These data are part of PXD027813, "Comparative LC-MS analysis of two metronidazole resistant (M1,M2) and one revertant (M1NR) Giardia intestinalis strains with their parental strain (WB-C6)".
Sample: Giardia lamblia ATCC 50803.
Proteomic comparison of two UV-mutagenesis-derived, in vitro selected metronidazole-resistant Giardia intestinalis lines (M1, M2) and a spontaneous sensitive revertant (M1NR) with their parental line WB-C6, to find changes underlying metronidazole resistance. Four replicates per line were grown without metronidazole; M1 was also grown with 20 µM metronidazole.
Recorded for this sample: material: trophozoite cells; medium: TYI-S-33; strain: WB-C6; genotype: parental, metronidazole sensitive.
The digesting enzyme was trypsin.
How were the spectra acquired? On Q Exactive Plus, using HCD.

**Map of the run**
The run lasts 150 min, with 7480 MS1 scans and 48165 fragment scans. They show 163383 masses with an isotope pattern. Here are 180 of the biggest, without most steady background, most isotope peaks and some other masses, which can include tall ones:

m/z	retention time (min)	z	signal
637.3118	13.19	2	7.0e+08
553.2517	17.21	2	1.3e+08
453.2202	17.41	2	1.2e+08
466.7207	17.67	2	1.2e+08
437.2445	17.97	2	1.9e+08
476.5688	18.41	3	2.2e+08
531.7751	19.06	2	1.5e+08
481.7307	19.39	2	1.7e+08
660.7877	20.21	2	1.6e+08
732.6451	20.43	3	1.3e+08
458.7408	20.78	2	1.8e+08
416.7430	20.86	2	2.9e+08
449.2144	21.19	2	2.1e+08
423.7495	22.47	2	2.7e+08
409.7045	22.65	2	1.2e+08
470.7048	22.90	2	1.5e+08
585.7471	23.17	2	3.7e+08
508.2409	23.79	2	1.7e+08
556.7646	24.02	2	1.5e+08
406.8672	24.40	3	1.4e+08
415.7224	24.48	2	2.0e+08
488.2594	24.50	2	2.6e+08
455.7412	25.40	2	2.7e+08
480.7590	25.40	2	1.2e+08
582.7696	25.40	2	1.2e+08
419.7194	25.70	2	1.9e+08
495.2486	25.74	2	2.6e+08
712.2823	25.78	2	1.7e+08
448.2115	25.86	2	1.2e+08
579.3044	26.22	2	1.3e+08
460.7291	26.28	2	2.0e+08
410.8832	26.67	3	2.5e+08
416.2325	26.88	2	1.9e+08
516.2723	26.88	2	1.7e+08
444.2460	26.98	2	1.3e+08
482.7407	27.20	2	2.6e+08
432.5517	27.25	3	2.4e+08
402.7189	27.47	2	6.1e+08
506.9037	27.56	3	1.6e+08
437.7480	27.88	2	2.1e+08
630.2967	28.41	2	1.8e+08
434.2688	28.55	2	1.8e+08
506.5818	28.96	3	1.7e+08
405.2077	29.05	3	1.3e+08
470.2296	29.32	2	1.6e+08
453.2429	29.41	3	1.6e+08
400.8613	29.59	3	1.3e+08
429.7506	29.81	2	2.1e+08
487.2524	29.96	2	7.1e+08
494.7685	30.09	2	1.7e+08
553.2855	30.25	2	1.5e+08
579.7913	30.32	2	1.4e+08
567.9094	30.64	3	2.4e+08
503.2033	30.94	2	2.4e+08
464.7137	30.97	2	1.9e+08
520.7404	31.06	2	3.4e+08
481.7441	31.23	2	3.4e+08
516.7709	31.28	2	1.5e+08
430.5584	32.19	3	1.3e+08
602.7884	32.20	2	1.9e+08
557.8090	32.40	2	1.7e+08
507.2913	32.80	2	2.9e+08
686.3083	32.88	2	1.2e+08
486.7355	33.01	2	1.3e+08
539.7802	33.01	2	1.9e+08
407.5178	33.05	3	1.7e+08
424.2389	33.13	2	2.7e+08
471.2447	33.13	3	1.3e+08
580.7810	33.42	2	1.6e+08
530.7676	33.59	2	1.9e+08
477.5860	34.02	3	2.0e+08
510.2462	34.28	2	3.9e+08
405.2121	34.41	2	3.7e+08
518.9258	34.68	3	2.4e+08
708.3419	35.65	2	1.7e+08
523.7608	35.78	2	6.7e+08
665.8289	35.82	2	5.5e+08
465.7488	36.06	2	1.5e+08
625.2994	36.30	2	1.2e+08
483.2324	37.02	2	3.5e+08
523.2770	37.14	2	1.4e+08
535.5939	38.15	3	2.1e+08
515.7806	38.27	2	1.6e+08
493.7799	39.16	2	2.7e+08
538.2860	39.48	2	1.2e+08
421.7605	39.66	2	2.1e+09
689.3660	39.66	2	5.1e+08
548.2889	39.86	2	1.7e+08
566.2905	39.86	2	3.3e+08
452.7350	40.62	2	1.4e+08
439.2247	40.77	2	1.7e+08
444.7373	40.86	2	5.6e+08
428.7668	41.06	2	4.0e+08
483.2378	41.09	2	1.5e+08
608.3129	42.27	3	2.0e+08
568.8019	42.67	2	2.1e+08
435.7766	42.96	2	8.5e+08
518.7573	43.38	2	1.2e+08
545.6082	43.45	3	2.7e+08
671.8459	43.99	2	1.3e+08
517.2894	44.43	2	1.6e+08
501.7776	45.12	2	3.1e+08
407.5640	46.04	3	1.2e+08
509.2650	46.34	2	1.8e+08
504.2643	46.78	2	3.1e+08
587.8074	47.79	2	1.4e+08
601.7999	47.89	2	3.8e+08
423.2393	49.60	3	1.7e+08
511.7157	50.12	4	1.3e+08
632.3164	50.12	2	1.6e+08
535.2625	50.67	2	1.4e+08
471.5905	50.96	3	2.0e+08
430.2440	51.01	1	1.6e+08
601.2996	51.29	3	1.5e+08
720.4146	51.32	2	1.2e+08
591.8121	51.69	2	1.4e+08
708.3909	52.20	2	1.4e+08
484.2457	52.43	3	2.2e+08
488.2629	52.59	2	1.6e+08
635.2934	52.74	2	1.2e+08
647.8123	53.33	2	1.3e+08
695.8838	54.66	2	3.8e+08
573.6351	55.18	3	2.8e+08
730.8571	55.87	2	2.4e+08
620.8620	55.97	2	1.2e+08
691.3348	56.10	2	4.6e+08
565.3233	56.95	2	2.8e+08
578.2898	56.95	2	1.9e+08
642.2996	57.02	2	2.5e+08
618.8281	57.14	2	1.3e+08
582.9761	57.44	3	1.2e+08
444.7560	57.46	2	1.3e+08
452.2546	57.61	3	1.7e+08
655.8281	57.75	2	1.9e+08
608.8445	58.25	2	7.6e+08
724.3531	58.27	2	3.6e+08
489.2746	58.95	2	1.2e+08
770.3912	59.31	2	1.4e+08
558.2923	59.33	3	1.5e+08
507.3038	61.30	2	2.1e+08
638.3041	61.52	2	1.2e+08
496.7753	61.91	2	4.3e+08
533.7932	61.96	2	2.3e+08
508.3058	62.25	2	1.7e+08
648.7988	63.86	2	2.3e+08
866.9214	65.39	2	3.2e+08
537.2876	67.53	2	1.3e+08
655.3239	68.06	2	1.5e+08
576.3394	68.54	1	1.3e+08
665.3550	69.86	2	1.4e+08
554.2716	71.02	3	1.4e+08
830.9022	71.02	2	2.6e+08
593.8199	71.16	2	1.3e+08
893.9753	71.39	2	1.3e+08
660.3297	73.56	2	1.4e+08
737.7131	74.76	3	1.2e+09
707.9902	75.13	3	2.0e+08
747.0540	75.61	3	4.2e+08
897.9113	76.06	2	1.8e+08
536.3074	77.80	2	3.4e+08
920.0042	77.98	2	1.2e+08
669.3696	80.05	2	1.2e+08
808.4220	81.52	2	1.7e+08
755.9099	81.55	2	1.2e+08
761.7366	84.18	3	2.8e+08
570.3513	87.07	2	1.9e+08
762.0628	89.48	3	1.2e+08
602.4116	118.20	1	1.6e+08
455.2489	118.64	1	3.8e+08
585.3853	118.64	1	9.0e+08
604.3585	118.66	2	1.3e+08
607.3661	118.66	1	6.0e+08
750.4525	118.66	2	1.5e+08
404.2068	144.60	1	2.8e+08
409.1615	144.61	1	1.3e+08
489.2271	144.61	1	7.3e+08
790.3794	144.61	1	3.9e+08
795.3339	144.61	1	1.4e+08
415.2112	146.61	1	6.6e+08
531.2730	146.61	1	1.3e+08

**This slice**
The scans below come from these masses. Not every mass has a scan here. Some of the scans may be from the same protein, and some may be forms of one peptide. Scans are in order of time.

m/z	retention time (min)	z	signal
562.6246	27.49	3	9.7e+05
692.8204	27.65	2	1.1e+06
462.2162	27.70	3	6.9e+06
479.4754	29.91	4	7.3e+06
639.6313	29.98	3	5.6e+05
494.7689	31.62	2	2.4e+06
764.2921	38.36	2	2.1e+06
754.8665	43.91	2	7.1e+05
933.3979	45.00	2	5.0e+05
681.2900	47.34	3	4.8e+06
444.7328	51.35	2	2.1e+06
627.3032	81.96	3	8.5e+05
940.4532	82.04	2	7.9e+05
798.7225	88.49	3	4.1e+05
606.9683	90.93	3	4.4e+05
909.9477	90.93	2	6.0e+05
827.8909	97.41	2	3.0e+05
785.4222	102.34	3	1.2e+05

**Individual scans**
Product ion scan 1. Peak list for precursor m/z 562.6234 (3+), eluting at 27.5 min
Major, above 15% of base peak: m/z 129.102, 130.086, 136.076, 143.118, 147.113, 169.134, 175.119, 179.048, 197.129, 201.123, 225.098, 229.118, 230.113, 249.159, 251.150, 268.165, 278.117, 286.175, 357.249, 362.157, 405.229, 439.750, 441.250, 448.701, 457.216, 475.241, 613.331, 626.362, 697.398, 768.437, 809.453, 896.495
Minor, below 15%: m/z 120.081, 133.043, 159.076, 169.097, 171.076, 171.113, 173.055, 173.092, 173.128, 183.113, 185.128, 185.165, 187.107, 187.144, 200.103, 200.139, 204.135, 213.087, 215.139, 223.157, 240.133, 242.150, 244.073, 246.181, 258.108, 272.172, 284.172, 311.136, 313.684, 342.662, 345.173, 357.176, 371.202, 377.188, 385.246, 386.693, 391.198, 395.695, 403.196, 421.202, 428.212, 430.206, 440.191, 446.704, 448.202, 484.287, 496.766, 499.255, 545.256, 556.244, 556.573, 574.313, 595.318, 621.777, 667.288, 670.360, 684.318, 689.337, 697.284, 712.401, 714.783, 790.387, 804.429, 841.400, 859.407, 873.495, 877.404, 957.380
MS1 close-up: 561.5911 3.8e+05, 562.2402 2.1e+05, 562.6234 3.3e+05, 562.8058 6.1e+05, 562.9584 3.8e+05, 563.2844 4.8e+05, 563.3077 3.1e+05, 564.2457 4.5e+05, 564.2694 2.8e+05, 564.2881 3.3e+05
Ions assigned:
- y1-18, 129.102
- y1-17, 130.086
- y1, 147.113
- b2, 225.098
- b4-18^2, 229.118
- y2, 284.172
- b6^2, 345.173
- b3, 362.157
- y3, 371.202
- b7-18^2, 386.693
- b7^2, 395.695
- y7^2, 405.229
- b8-18^2, 430.206
- b4, 475.241
- y4, 484.287
- b5, 574.313
- y5-18, 595.318
- y5, 613.331
- b6, 689.337
- y6, 712.401
- b7, 790.387
- y7, 809.453
- b8-18, 859.407
First choice: SHHIVDTSPVEISHK (99%)
From: Dynein intermediate chain (GL50803_006939, A8BT37)

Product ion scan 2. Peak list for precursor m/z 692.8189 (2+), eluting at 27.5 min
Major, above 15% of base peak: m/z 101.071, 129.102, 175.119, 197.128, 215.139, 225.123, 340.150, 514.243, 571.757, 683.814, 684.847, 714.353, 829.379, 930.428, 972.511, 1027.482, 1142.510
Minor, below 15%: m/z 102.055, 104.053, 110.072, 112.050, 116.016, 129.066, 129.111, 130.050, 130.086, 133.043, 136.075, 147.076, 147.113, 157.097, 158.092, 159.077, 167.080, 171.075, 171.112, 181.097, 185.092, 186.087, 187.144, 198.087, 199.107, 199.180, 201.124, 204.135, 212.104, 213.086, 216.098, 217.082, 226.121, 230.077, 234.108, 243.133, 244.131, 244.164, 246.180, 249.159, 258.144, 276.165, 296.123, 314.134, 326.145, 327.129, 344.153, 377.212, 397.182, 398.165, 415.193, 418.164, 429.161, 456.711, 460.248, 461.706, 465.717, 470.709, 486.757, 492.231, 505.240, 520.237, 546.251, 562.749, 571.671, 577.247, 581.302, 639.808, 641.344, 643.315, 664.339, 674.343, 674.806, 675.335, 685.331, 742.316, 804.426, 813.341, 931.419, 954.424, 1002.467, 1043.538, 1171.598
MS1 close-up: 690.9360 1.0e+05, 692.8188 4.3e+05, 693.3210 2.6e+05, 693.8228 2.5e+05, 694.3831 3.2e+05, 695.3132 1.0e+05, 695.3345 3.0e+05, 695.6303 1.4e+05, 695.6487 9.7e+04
Ions assigned:
- a1, 102.055
- imm. H, 110.072
- y1-17, 158.092
- internal PT-28, 171.112
- y1, 175.119
- internal PT-18, 181.097
- internal DP-28, 185.092
- internal PT, 199.107
- internal DP, 213.086
- a2, 215.139
- internal TD, 217.082
- b2-18, 225.123
- b2, 243.133
- y2, 276.165
- internal DPT-18, 296.123
- internal DPT, 314.134
- b3-18, 340.150
- y3, 377.212
- y7^2, 415.193
- internal DPTD, 429.161
- y8-18^2, 456.711
- y8^2, 465.717
- y9-18^2, 505.240
- y9^2, 514.243
- y10-18^2, 562.749
- y10^2, 571.757
- y5, 643.315
- precursor-18^2, 683.814
- y6, 714.353
- b7, 742.316
- y7, 829.379
- y8, 930.428
- y9, 1027.482
- y10, 1142.510
First choice: EIDPTDAEHTTR (99%)
From: Dynein intermediate chain (GL50803_006939, A8BT37)

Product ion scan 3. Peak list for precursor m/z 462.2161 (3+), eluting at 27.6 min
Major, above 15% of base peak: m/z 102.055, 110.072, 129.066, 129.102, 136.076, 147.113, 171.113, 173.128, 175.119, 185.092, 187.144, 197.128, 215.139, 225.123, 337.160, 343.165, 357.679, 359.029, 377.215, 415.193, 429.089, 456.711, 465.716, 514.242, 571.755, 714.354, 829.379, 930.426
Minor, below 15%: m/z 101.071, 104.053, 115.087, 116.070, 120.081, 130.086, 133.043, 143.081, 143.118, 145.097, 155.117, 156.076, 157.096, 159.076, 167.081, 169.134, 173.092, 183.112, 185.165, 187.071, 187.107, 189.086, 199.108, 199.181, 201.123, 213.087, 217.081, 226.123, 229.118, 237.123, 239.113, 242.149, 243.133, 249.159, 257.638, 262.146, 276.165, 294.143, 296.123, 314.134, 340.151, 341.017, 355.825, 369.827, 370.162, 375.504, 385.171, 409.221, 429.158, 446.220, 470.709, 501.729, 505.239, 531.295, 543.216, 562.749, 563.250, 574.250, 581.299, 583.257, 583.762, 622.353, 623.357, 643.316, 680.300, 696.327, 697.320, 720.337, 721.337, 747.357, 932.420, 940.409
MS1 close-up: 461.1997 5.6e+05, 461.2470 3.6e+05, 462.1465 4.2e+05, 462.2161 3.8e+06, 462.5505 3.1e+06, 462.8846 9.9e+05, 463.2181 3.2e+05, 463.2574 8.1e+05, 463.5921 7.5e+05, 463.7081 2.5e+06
The same neutral mass as scan 2, at another charge and at about the same time. The peaks in common include that scan's y5, y6, y7, y7^2, y8, y8^2, y9^2 and y10^2.
Ions assigned:
- a1, 102.055
- imm. H, 110.072
- internal DA-28, 159.076
- internal PT-28, 171.113
- y1, 175.119
- internal DP-28, 185.092
- internal DA, 187.071
- internal TD-28, 189.086
- internal PT, 199.108
- internal ID-28, 201.123
- internal DP, 213.087
- a2, 215.139
- internal TD, 217.081
- b2-18, 225.123
- internal ID, 229.118
- internal HT, 239.113
- b2, 243.133
- y4^2, 257.638
- y2, 276.165
- internal DPT-18, 296.123
- internal DPT, 314.134
- b3-18, 340.151
- y9^3, 343.165
- y6^2, 357.679
- y3, 377.215
- internal PTDA, 385.171
- y7^2, 415.193
- internal DPTD, 429.158
- y8-18^2, 456.711
- y8^2, 465.716
- y9-18^2, 505.239
- y9^2, 514.242
- y10-18^2, 562.749
- y10-17^2, 563.250
- y10^2, 571.755
- y5, 643.316
- y6-17, 697.320
- y6, 714.354
- y7, 829.379
- y8, 930.426
First choice: EIDPTDAEHTTR (99%)
From: Dynein intermediate chain (GL50803_006939, A8BT37)

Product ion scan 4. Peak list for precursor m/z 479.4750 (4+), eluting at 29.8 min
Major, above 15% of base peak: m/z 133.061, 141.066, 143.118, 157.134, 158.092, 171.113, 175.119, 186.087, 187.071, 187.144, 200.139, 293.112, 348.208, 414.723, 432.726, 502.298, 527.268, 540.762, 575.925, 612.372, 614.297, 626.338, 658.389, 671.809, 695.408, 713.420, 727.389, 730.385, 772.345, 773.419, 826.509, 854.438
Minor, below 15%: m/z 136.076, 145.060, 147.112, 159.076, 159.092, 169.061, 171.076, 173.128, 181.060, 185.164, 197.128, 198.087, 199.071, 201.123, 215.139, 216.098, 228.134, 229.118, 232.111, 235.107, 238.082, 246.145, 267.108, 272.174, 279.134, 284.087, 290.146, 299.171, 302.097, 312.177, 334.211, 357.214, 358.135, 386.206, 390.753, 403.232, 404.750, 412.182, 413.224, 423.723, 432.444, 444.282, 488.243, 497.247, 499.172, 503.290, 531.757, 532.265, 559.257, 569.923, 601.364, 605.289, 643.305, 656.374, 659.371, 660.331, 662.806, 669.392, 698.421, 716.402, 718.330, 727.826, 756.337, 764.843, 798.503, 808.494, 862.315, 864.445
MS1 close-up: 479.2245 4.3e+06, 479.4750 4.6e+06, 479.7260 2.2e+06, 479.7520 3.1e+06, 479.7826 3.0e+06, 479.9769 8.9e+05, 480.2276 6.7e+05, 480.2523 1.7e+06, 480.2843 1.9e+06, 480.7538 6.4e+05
Ions assigned:
- a2, 143.118
- y1-17, 158.092
- b2, 171.113
- y1, 175.119
- internal GED-18, 284.087
- b3, 299.171
- internal GED, 302.097
- y2, 312.177
- b4, 386.206
- y3, 413.224
- y7-18^2, 423.723
- y7^2, 432.726
- y8-18^2, 488.243
- y8^2, 497.247
- y4, 527.268
- y9-18^2, 531.757
- y9^2, 540.762
- y10-18^2, 605.289
- y10^2, 614.297
- y5, 626.338
- y11-18^2, 662.806
- y11^2, 671.809
- y6, 727.389
- y12-17^2, 727.826
- y13^2, 764.843
- y7, 864.445
First choice: AVQSGEDFSEHTVNTHR isolated at M+1 (99%)
From: Dynein intermediate chain (GL50803_006939, A8BT37)

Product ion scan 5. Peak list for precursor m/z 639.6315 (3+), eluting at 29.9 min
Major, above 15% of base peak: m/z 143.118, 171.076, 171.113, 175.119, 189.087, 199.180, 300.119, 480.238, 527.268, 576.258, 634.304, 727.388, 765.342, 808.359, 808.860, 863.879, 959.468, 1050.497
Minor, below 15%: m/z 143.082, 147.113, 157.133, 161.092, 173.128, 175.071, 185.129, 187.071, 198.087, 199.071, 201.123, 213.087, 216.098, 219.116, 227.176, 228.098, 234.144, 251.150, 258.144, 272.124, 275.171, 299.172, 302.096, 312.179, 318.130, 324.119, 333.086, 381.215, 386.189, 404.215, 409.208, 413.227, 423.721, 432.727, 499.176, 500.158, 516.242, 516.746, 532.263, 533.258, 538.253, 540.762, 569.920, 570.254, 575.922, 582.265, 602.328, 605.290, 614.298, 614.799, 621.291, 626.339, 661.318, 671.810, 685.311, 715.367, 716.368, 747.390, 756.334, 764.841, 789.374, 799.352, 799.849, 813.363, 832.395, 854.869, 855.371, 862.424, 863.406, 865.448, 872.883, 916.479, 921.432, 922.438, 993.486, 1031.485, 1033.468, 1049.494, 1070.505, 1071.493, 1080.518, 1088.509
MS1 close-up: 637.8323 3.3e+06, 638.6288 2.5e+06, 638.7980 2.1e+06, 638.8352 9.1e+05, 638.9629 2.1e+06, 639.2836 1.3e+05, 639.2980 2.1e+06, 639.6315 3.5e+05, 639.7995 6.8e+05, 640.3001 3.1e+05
Ions assigned:
- a2, 143.118
- b2, 171.113
- y1, 175.119
- b3, 299.172
- internal GED, 302.096
- y2, 312.179
- y3, 413.227
- y7-18^2, 423.721
- y7^2, 432.727
- y4, 527.268
- y9^2, 540.762
- y10-18^2, 605.290
- y10^2, 614.298
- y10^2+i, 614.799
- y5, 626.339
- y11^2, 671.810
- b13-18^2, 685.311
- y6, 727.388
- y13-17^2, 756.334
- y13^2, 764.841
- y13^2+i, 765.342
- y14-18^2, 799.352
- y14-17^2, 799.849
- y14^2, 808.359
- y14^2+i, 808.860
- y15-17^2, 863.879
- y8, 993.486
- y9, 1080.518
First choice: AVQSGEDFSEHTVNTHR isolated at M+3 (99%)
From: Dynein intermediate chain (GL50803_006939, A8BT37)

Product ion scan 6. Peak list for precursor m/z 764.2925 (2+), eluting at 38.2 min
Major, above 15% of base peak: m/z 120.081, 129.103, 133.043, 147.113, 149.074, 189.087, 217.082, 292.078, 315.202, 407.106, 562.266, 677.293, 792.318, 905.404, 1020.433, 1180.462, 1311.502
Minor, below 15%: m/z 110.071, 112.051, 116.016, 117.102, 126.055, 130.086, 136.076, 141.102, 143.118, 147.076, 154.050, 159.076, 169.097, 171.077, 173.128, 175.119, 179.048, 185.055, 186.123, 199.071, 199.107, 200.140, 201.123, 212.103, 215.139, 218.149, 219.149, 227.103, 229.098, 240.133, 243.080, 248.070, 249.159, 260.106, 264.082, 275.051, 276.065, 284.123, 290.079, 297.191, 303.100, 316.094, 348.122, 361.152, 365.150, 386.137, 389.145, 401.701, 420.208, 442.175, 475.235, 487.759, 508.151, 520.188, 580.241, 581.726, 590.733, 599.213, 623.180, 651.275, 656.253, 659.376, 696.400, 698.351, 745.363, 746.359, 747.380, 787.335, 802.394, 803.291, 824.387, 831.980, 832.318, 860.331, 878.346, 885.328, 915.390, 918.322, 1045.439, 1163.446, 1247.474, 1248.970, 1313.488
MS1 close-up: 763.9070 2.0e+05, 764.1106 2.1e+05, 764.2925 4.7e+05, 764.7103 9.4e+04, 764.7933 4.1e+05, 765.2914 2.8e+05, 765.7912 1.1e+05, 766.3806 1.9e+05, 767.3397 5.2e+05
Ions assigned:
- y1-18, 129.103
- y1-17, 130.086
- imm. C(cam), 133.043
- internal PA-28, 141.102
- y1, 147.113
- internal PA, 169.097
- a2, 189.087
- b2-18, 199.071
- y2-18, 200.140
- y2-17, 201.123
- b2, 217.082
- y2, 218.149
- internal SC[+57.0215], 248.070
- internal MC[+57.0215]-28, 264.082
- internal C[+57.0215]D, 276.065
- internal MC[+57.0215], 292.078
- y3-18, 297.191
- y3, 315.202
- b3, 348.122
- internal MC[+57.0215]D, 407.106
- y4, 475.235
- b4, 508.151
- internal MC[+57.0215]DI, 520.188
- y5, 562.266
- y10-18^2, 581.726
- y10^2, 590.733
- b5, 623.180
- y11^2, 656.253
- y6, 677.293
- y7, 792.318
- y8, 905.404
- y9, 1020.433
- y10, 1180.462
- y11, 1311.502
First choice: SEMC[+57.0215]DIDDSC[+57.0215]PAK (99%)
From: Uncharacterized protein (GL50803_0014346, D3KIC1)

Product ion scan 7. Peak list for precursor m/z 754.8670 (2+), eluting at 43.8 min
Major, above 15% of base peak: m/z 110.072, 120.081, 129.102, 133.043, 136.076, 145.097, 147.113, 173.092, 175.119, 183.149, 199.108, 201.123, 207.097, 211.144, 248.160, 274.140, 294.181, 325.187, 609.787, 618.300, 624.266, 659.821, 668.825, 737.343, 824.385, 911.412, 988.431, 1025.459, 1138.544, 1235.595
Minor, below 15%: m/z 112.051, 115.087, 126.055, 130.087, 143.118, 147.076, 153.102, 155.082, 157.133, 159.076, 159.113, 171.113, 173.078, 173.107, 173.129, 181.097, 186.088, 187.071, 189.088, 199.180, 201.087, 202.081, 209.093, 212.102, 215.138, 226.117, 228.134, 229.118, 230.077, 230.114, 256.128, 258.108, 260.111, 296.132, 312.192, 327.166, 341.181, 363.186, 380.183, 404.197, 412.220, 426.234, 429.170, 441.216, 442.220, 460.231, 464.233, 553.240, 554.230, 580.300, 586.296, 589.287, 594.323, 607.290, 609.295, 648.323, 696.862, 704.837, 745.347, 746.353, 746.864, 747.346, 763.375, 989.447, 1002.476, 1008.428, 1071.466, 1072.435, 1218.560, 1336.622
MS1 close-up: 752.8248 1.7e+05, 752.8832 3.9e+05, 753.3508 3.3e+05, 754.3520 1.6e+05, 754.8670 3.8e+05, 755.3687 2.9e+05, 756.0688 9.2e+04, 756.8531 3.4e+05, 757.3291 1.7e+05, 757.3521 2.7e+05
Ions assigned:
- y1-18, 129.102
- y1-17, 130.087
- imm. C(cam), 133.043
- a2, 145.097
- y1, 147.113
- b2-18, 155.082
- internal TP-28, 171.113
- b2, 173.092
- internal SL-28, 173.129
- internal TP-18, 181.097
- internal PL-28, 183.149
- internal TP, 199.108
- internal SL, 201.123
- internal NS, 202.081
- internal PL, 211.144
- internal LN, 228.134
- y2, 248.160
- b3-18, 256.128
- b3, 274.140
- internal TPL-18, 294.181
- internal TPL, 312.192
- internal PLN, 325.187
- y3, 363.186
- internal PLNS, 412.220
- internal TPLN, 426.234
- y4, 464.233
- y11-18^2, 609.295
- y11-17^2, 609.787
- y11^2, 618.300
- y5, 624.266
- y12-18^2, 659.821
- y12^2, 668.825
- y6, 737.343
- precursor-17^2, 746.353
- y7, 824.385
- y8, 911.412
- y9-17, 1008.428
- y9, 1025.459
- y10, 1138.544
- y11-17, 1218.560
- y11, 1235.595
First choice: TATPLNSSLC[+57.0215]TDTK (99%)
From: Uncharacterized protein (GL50803_0014346, D3KIC1)

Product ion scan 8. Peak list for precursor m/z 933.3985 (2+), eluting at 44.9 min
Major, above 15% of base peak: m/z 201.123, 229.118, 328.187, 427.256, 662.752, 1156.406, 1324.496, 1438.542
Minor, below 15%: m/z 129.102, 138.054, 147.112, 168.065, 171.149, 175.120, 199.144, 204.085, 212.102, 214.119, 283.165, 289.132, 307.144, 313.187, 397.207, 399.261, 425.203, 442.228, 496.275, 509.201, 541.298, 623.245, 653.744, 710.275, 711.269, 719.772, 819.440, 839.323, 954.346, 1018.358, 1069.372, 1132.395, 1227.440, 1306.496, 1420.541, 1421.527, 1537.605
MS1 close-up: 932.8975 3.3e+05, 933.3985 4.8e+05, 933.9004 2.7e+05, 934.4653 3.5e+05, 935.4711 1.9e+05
Ions assigned:
- y1-18, 129.102
- y1, 147.112
- internal VV-28, 171.149
- internal VV, 199.144
- a2, 201.123
- internal NP, 212.102
- internal VN, 214.119
- b2, 229.118
- y2-18, 289.132
- y2, 307.144
- internal VVN, 313.187
- b3, 328.187
- a4, 399.261
- b4, 427.256
- y4, 509.201
- b5, 541.298
- y5, 623.245
- y12-18^2, 653.744
- y12^2, 662.752
- y6, 710.275
- y13^2, 719.772
- y7, 839.323
- y8, 954.346
- y9, 1069.372
- y10, 1156.406
- y11, 1227.440
- y12-18, 1306.496
- y12, 1324.496
- y13, 1438.542
- y14, 1537.605
First choice: DIVVNPASDDESNSDC[+57.0215]K isolated at M+1 (99%)
From: Uncharacterized protein (GL50803_0014346, D3KIC1)

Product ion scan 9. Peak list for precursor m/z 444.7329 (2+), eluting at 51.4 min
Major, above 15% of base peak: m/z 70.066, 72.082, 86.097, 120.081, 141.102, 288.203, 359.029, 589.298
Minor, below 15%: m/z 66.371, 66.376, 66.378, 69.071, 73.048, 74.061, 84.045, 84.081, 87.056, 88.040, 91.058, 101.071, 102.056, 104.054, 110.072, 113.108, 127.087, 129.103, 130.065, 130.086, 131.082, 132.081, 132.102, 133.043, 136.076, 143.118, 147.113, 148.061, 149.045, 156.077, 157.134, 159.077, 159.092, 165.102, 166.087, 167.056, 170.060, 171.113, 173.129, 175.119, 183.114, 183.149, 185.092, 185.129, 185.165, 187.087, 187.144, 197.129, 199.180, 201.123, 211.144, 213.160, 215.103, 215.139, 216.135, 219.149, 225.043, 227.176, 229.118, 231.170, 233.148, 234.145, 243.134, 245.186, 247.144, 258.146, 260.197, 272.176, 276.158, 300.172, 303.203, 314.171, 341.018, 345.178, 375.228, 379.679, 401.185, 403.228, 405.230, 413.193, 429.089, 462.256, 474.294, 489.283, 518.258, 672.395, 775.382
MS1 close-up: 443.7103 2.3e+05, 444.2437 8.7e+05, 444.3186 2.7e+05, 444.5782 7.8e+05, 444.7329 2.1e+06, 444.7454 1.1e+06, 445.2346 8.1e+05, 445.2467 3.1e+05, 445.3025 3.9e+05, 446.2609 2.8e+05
Ions assigned:
- imm. L/I, 86.097
- imm. D, 88.040
- imm. W, 159.092
- y1, 175.119
- a2, 272.176
- y2, 288.203
- b2, 300.172
- y6-17^2, 379.679
- y3, 403.228
- y4, 518.258
- y5, 589.298
- y6, 775.382
First choice: IWADDIR (99%)
From: Dynein intermediate chain (GL50803_006939, A8BT37)

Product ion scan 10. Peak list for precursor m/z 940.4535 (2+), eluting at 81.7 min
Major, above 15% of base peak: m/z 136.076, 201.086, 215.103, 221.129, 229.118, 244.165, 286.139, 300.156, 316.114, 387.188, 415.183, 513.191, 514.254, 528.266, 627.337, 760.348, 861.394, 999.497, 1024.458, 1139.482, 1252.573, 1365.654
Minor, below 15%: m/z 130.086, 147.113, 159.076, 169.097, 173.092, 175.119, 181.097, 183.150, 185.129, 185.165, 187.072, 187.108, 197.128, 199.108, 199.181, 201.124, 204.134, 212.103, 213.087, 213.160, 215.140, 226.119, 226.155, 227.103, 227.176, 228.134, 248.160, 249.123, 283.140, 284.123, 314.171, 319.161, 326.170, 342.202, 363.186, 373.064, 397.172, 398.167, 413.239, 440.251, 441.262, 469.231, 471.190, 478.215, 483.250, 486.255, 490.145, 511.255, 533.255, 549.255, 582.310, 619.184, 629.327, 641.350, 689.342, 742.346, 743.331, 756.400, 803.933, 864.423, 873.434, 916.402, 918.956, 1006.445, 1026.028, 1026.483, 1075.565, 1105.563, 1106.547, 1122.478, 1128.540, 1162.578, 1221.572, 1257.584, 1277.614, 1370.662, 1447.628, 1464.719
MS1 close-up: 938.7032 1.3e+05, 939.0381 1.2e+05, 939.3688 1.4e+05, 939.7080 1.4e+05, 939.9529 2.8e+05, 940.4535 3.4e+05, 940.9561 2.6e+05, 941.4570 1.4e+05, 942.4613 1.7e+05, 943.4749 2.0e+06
Ions assigned:
- y1-17, 130.086
- imm. Y, 136.076
- y1, 147.113
- internal DA-28, 159.076
- internal AE-28, 173.092
- internal TP-18, 181.097
- internal VL-28, 185.165
- internal DA, 187.072
- a2, 187.108
- internal TP, 199.108
- internal LL-28, 199.181
- internal AE, 201.086
- internal EV-28, 201.124
- internal PN, 212.103
- internal VL, 213.160
- b2, 215.103
- internal LL, 227.176
- internal EV, 229.118
- y2, 248.160
- internal PNA, 283.140
- b3, 286.139
- internal AEV, 300.156
- internal DAE, 316.114
- internal EVL, 342.202
- y3, 363.186
- a4, 387.188
- b4-18, 397.172
- internal PNAD, 398.167
- internal AEVL, 413.239
- b4, 415.183
- y4, 478.215
- a5, 486.255
- internal PNADD, 513.191
- b5, 514.254
- y5, 549.255
- b6, 627.337
- y7-18, 742.346
- y7-17, 743.331
- y7, 760.348
- y8, 861.394
- y9-18, 1006.445
- y9, 1024.458
- y10, 1139.482
- y11, 1252.573
- y12, 1365.654
- y13, 1464.719
First choice: VDAEVLLDYTPNADDTK isolated at M+1 (99%)
From: Dynein intermediate chain (GL50803_006939, A8BT37)

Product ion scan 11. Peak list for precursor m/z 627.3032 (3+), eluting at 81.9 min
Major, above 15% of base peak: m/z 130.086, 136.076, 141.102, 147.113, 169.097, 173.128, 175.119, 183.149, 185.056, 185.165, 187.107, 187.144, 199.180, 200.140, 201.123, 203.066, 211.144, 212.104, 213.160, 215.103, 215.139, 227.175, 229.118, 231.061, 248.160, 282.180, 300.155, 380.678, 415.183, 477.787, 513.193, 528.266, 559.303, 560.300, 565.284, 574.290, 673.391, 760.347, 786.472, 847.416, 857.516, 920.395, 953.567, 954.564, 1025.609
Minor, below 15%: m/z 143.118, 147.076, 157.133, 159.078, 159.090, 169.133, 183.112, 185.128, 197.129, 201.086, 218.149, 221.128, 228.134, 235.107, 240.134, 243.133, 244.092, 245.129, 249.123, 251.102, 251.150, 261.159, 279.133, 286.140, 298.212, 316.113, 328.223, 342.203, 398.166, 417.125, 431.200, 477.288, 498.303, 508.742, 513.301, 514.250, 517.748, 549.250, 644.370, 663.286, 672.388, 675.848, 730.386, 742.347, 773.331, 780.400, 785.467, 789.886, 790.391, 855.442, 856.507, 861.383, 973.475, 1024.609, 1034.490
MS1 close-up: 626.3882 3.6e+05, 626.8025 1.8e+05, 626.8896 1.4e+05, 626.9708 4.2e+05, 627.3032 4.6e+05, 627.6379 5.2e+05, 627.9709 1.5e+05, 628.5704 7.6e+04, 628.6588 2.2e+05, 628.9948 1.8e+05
Ions assigned:
- y1-17, 130.086
- imm. Y, 136.076
- y1, 147.113
- a2, 187.107
- b2, 215.103
- y2, 248.160
- b3, 286.140
- internal AEV, 300.155
- internal DAE, 316.113
- internal EVL, 342.203
- y7^2, 380.678
- internal PNAD, 398.166
- b4, 415.183
- y8^2, 431.200
- internal PNADD, 513.193
- b5, 514.250
- y5, 549.250
- y6, 663.286
- y7, 760.347
- b8, 855.442
- y8, 861.383
First choice: VDAEVLLDYTPNADDTK isolated at M+1 (99%)
From: Dynein intermediate chain (GL50803_006939, A8BT37)

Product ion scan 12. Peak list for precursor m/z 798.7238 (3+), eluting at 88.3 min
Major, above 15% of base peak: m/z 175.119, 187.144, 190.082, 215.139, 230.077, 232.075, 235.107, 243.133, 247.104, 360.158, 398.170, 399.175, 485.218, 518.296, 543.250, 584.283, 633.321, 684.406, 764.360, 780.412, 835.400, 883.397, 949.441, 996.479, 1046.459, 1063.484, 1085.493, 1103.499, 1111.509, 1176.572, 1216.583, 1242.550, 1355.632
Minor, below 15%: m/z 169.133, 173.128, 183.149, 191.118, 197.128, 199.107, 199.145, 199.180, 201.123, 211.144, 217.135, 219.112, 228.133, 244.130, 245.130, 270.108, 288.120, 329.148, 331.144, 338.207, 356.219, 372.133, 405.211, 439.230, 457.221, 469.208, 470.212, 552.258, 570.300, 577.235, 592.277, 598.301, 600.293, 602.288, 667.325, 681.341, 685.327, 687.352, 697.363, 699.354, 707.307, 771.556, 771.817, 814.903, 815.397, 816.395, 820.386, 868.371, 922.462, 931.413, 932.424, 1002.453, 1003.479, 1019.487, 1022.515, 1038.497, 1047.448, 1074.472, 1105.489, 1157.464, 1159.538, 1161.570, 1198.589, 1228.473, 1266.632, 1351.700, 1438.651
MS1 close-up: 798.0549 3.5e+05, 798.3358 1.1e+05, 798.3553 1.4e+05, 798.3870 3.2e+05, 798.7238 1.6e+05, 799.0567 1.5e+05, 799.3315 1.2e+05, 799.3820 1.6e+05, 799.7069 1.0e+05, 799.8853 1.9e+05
Ions assigned:
- y1, 175.119
- b2, 232.075
- internal DAT-18, 270.108
- internal DAT, 288.120
- b3, 331.144
- internal MDL, 360.158
- y3, 405.211
- y4, 518.296
- b10-18^2, 543.250
- b10^2, 552.258
- b11-17^2, 600.293
- y5, 633.321
- b6, 687.352
- y6, 764.360
- b15^2, 814.903
- b7, 816.395
- y7, 835.400
- b8, 931.413
- y8-17, 932.424
- y8, 949.441
- b9, 1002.453
- y18-18^2, 1022.515
- y9-17, 1046.459
- y9, 1063.484
- b10-18, 1085.493
- b10, 1103.499
- y10-17, 1159.538
- y10, 1176.572
- b11-18, 1198.589
- b11, 1216.583
First choice: AC[+57.0215]VDKLEDATLLNNAMDLTER isolated at M+2 (99%)
From: Dynein intermediate chain (GL50803_006939, A8BT37)

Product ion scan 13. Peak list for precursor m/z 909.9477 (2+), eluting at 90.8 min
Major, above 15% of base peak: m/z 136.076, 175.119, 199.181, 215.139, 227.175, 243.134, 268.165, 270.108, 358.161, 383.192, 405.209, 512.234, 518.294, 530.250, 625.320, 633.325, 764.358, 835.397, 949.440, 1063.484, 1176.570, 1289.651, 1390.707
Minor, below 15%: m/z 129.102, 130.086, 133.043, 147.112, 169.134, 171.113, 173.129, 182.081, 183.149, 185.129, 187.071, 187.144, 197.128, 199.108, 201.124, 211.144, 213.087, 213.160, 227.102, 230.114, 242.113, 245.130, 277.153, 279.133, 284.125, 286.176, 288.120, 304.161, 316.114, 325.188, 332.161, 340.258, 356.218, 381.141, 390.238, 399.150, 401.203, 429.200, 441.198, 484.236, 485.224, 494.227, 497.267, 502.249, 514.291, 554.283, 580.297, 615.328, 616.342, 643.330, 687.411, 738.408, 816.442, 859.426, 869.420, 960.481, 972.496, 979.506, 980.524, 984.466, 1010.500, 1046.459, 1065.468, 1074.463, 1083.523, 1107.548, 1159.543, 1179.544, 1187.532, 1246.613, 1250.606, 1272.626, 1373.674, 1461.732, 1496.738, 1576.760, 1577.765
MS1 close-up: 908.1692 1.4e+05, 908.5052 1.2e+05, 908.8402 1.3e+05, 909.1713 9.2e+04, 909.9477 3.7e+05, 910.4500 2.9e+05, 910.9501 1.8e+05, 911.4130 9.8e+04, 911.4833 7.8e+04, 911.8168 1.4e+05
Ions assigned:
- y1, 175.119
- internal DA, 187.071
- internal LL-28, 199.181
- a2, 215.139
- internal LL, 227.175
- b2, 243.134
- internal ATL-18, 268.165
- internal DAT-18, 270.108
- internal ATL, 286.176
- internal DAT, 288.120
- y2, 304.161
- internal EDA, 316.114
- b3, 358.161
- a4, 401.203
- y3, 405.209
- b4, 429.200
- a5, 502.249
- b5-18, 512.234
- y4, 518.294
- b5, 530.250
- b6-18, 625.320
- y5, 633.325
- b6, 643.330
- b7-18, 738.408
- y6, 764.358
- y7, 835.397
- y8, 949.440
- y9-17, 1046.459
- y9, 1063.484
- y10-17, 1159.543
- y10, 1176.570
- y11-17, 1272.626
- y11, 1289.651
- y12-17, 1373.674
- y12, 1390.707
- y13, 1461.732
- y14, 1576.760
- y14+i, 1577.765
First choice: LEDATLLNNAMDLTER (99%)
From: Dynein intermediate chain (GL50803_006939, A8BT37)

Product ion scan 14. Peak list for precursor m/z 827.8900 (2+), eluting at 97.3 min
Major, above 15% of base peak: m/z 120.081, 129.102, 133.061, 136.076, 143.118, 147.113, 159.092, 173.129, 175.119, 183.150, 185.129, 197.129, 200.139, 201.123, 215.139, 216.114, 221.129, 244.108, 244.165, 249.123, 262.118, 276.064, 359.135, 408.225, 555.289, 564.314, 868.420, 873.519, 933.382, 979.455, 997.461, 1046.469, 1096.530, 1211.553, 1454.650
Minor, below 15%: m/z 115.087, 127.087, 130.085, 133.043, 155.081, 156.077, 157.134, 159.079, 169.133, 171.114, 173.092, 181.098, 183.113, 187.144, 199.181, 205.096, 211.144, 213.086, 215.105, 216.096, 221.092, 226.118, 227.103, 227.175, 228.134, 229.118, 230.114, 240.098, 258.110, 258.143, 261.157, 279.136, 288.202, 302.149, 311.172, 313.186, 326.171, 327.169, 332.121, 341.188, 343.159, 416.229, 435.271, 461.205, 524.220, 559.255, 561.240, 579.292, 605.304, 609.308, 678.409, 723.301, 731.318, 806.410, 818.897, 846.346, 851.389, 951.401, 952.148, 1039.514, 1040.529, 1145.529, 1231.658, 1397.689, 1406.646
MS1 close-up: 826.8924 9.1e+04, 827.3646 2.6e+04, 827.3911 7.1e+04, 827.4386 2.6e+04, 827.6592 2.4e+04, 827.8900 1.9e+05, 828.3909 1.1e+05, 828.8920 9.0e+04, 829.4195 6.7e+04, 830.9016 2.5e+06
Ions assigned:
- imm. F, 120.081
- y1-18, 129.102
- y1-17, 130.085
- y1, 147.113
- imm. W, 159.092
- a2, 173.129
- b2-18, 183.113
- b2, 201.123
- b3, 258.143
- y2, 261.157
- internal VEP, 326.171
- internal GWD, 359.135
- y3, 408.225
- internal PSEF, 461.205
- y4, 555.289
- b5, 559.255
- precursor-18^2, 818.897
- y7-17, 851.389
- y7, 868.420
- y8-18, 979.455
- y8, 997.461
- y9, 1096.530
- y10, 1211.553
- y12, 1454.650
First choice: SLGWDVEPSEFFNK (99%)
From: Uncharacterized protein (GL50803_0014346, D3KIC1)

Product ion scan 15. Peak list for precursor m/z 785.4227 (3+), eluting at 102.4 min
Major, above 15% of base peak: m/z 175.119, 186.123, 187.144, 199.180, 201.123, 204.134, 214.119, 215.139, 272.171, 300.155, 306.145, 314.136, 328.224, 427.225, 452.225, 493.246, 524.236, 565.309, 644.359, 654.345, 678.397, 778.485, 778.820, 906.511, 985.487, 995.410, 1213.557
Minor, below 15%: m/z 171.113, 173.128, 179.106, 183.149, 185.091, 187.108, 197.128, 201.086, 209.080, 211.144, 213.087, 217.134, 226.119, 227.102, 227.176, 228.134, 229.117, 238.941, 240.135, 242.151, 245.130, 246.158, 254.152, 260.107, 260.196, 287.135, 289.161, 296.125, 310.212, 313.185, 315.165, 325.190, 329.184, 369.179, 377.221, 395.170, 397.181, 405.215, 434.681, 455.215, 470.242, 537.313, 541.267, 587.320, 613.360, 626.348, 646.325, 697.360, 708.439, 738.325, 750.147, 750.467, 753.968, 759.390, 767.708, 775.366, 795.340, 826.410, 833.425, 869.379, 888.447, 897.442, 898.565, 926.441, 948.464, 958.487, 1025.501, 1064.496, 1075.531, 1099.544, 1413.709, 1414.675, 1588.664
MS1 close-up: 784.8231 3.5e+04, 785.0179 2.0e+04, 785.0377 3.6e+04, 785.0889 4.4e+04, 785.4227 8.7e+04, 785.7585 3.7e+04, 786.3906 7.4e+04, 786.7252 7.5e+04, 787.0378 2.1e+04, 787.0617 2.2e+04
Ions assigned:
- y2-18, 186.123
- y2-17, 187.108
- a2, 187.144
- b2-18, 197.128
- y2, 204.134
- b2, 215.139
- internal DPT-18, 296.125
- internal LDA, 300.155
- b3-18, 310.212
- internal DPT, 314.136
- y3-18, 315.165
- b3, 328.224
- y9^2, 493.246
- y10-18^2, 541.267
- y6-18, 626.348
- y6, 644.359
- b7-18, 708.439
- y7, 759.390
- y18-17^2, 948.464
- y9, 985.487
- y10, 1099.544
- y11, 1213.557
First choice: TIILDAVTISLNNPEDPTLEGK isolated at M+1 (90%)
From: Uncharacterized protein (GL50803_0014346, D3KIC1)

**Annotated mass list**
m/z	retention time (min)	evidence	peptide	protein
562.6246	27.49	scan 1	SHHIVDTSPVEISHK	Dynein intermediate chain (A8BT37)
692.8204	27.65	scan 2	EIDPTDAEHTTR	Dynein intermediate chain (A8BT37)
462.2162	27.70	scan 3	EIDPTDAEHTTR	Dynein intermediate chain (A8BT37)
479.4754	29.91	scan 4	AVQSGEDFSEHTVNTHR isolated at M+1	Dynein intermediate chain (A8BT37)
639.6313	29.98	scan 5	AVQSGEDFSEHTVNTHR isolated at M+3	Dynein intermediate chain (A8BT37)
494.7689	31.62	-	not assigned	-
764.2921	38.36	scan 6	SEMC[+57.0215]DIDDSC[+57.0215]PAK	Uncharacterized protein (D3KIC1)
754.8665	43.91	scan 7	TATPLNSSLC[+57.0215]TDTK	Uncharacterized protein (D3KIC1)
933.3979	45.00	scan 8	DIVVNPASDDESNSDC[+57.0215]K isolated at M+1	Uncharacterized protein (D3KIC1)
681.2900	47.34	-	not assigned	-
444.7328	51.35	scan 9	IWADDIR	Dynein intermediate chain (A8BT37)
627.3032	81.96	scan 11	VDAEVLLDYTPNADDTK isolated at M+1	Dynein intermediate chain (A8BT37)
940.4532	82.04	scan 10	VDAEVLLDYTPNADDTK isolated at M+1	Dynein intermediate chain (A8BT37)
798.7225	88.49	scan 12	AC[+57.0215]VDKLEDATLLNNAMDLTER isolated at M+2	Dynein intermediate chain (A8BT37)
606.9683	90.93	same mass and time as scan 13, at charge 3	LEDATLLNNAMDLTER	Dynein intermediate chain (A8BT37)
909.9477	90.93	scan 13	LEDATLLNNAMDLTER	Dynein intermediate chain (A8BT37)
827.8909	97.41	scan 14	SLGWDVEPSEFFNK	Uncharacterized protein (D3KIC1)
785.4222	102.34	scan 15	TIILDAVTISLNNPEDPTLEGK isolated at M+1	Uncharacterized protein (D3KIC1)

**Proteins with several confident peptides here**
- Scans 1, 2, 3, 4, 5, 9, 10, 11, 12 and 13: 7 peptides of Dynein intermediate chain (GL50803_006939, A8BT37). These scans cover residues 23-39, 51-67, 85-96, 113-133, 299-313 and 463-469 of its 627 residues.
- Scans 6, 7, 8, 14 and 15: 5 peptides of Uncharacterized protein (GL50803_0014346, D3KIC1). These scans cover residues 81-94, 187-203, 390-411, 523-536 and 927-939 of its 1187 residues.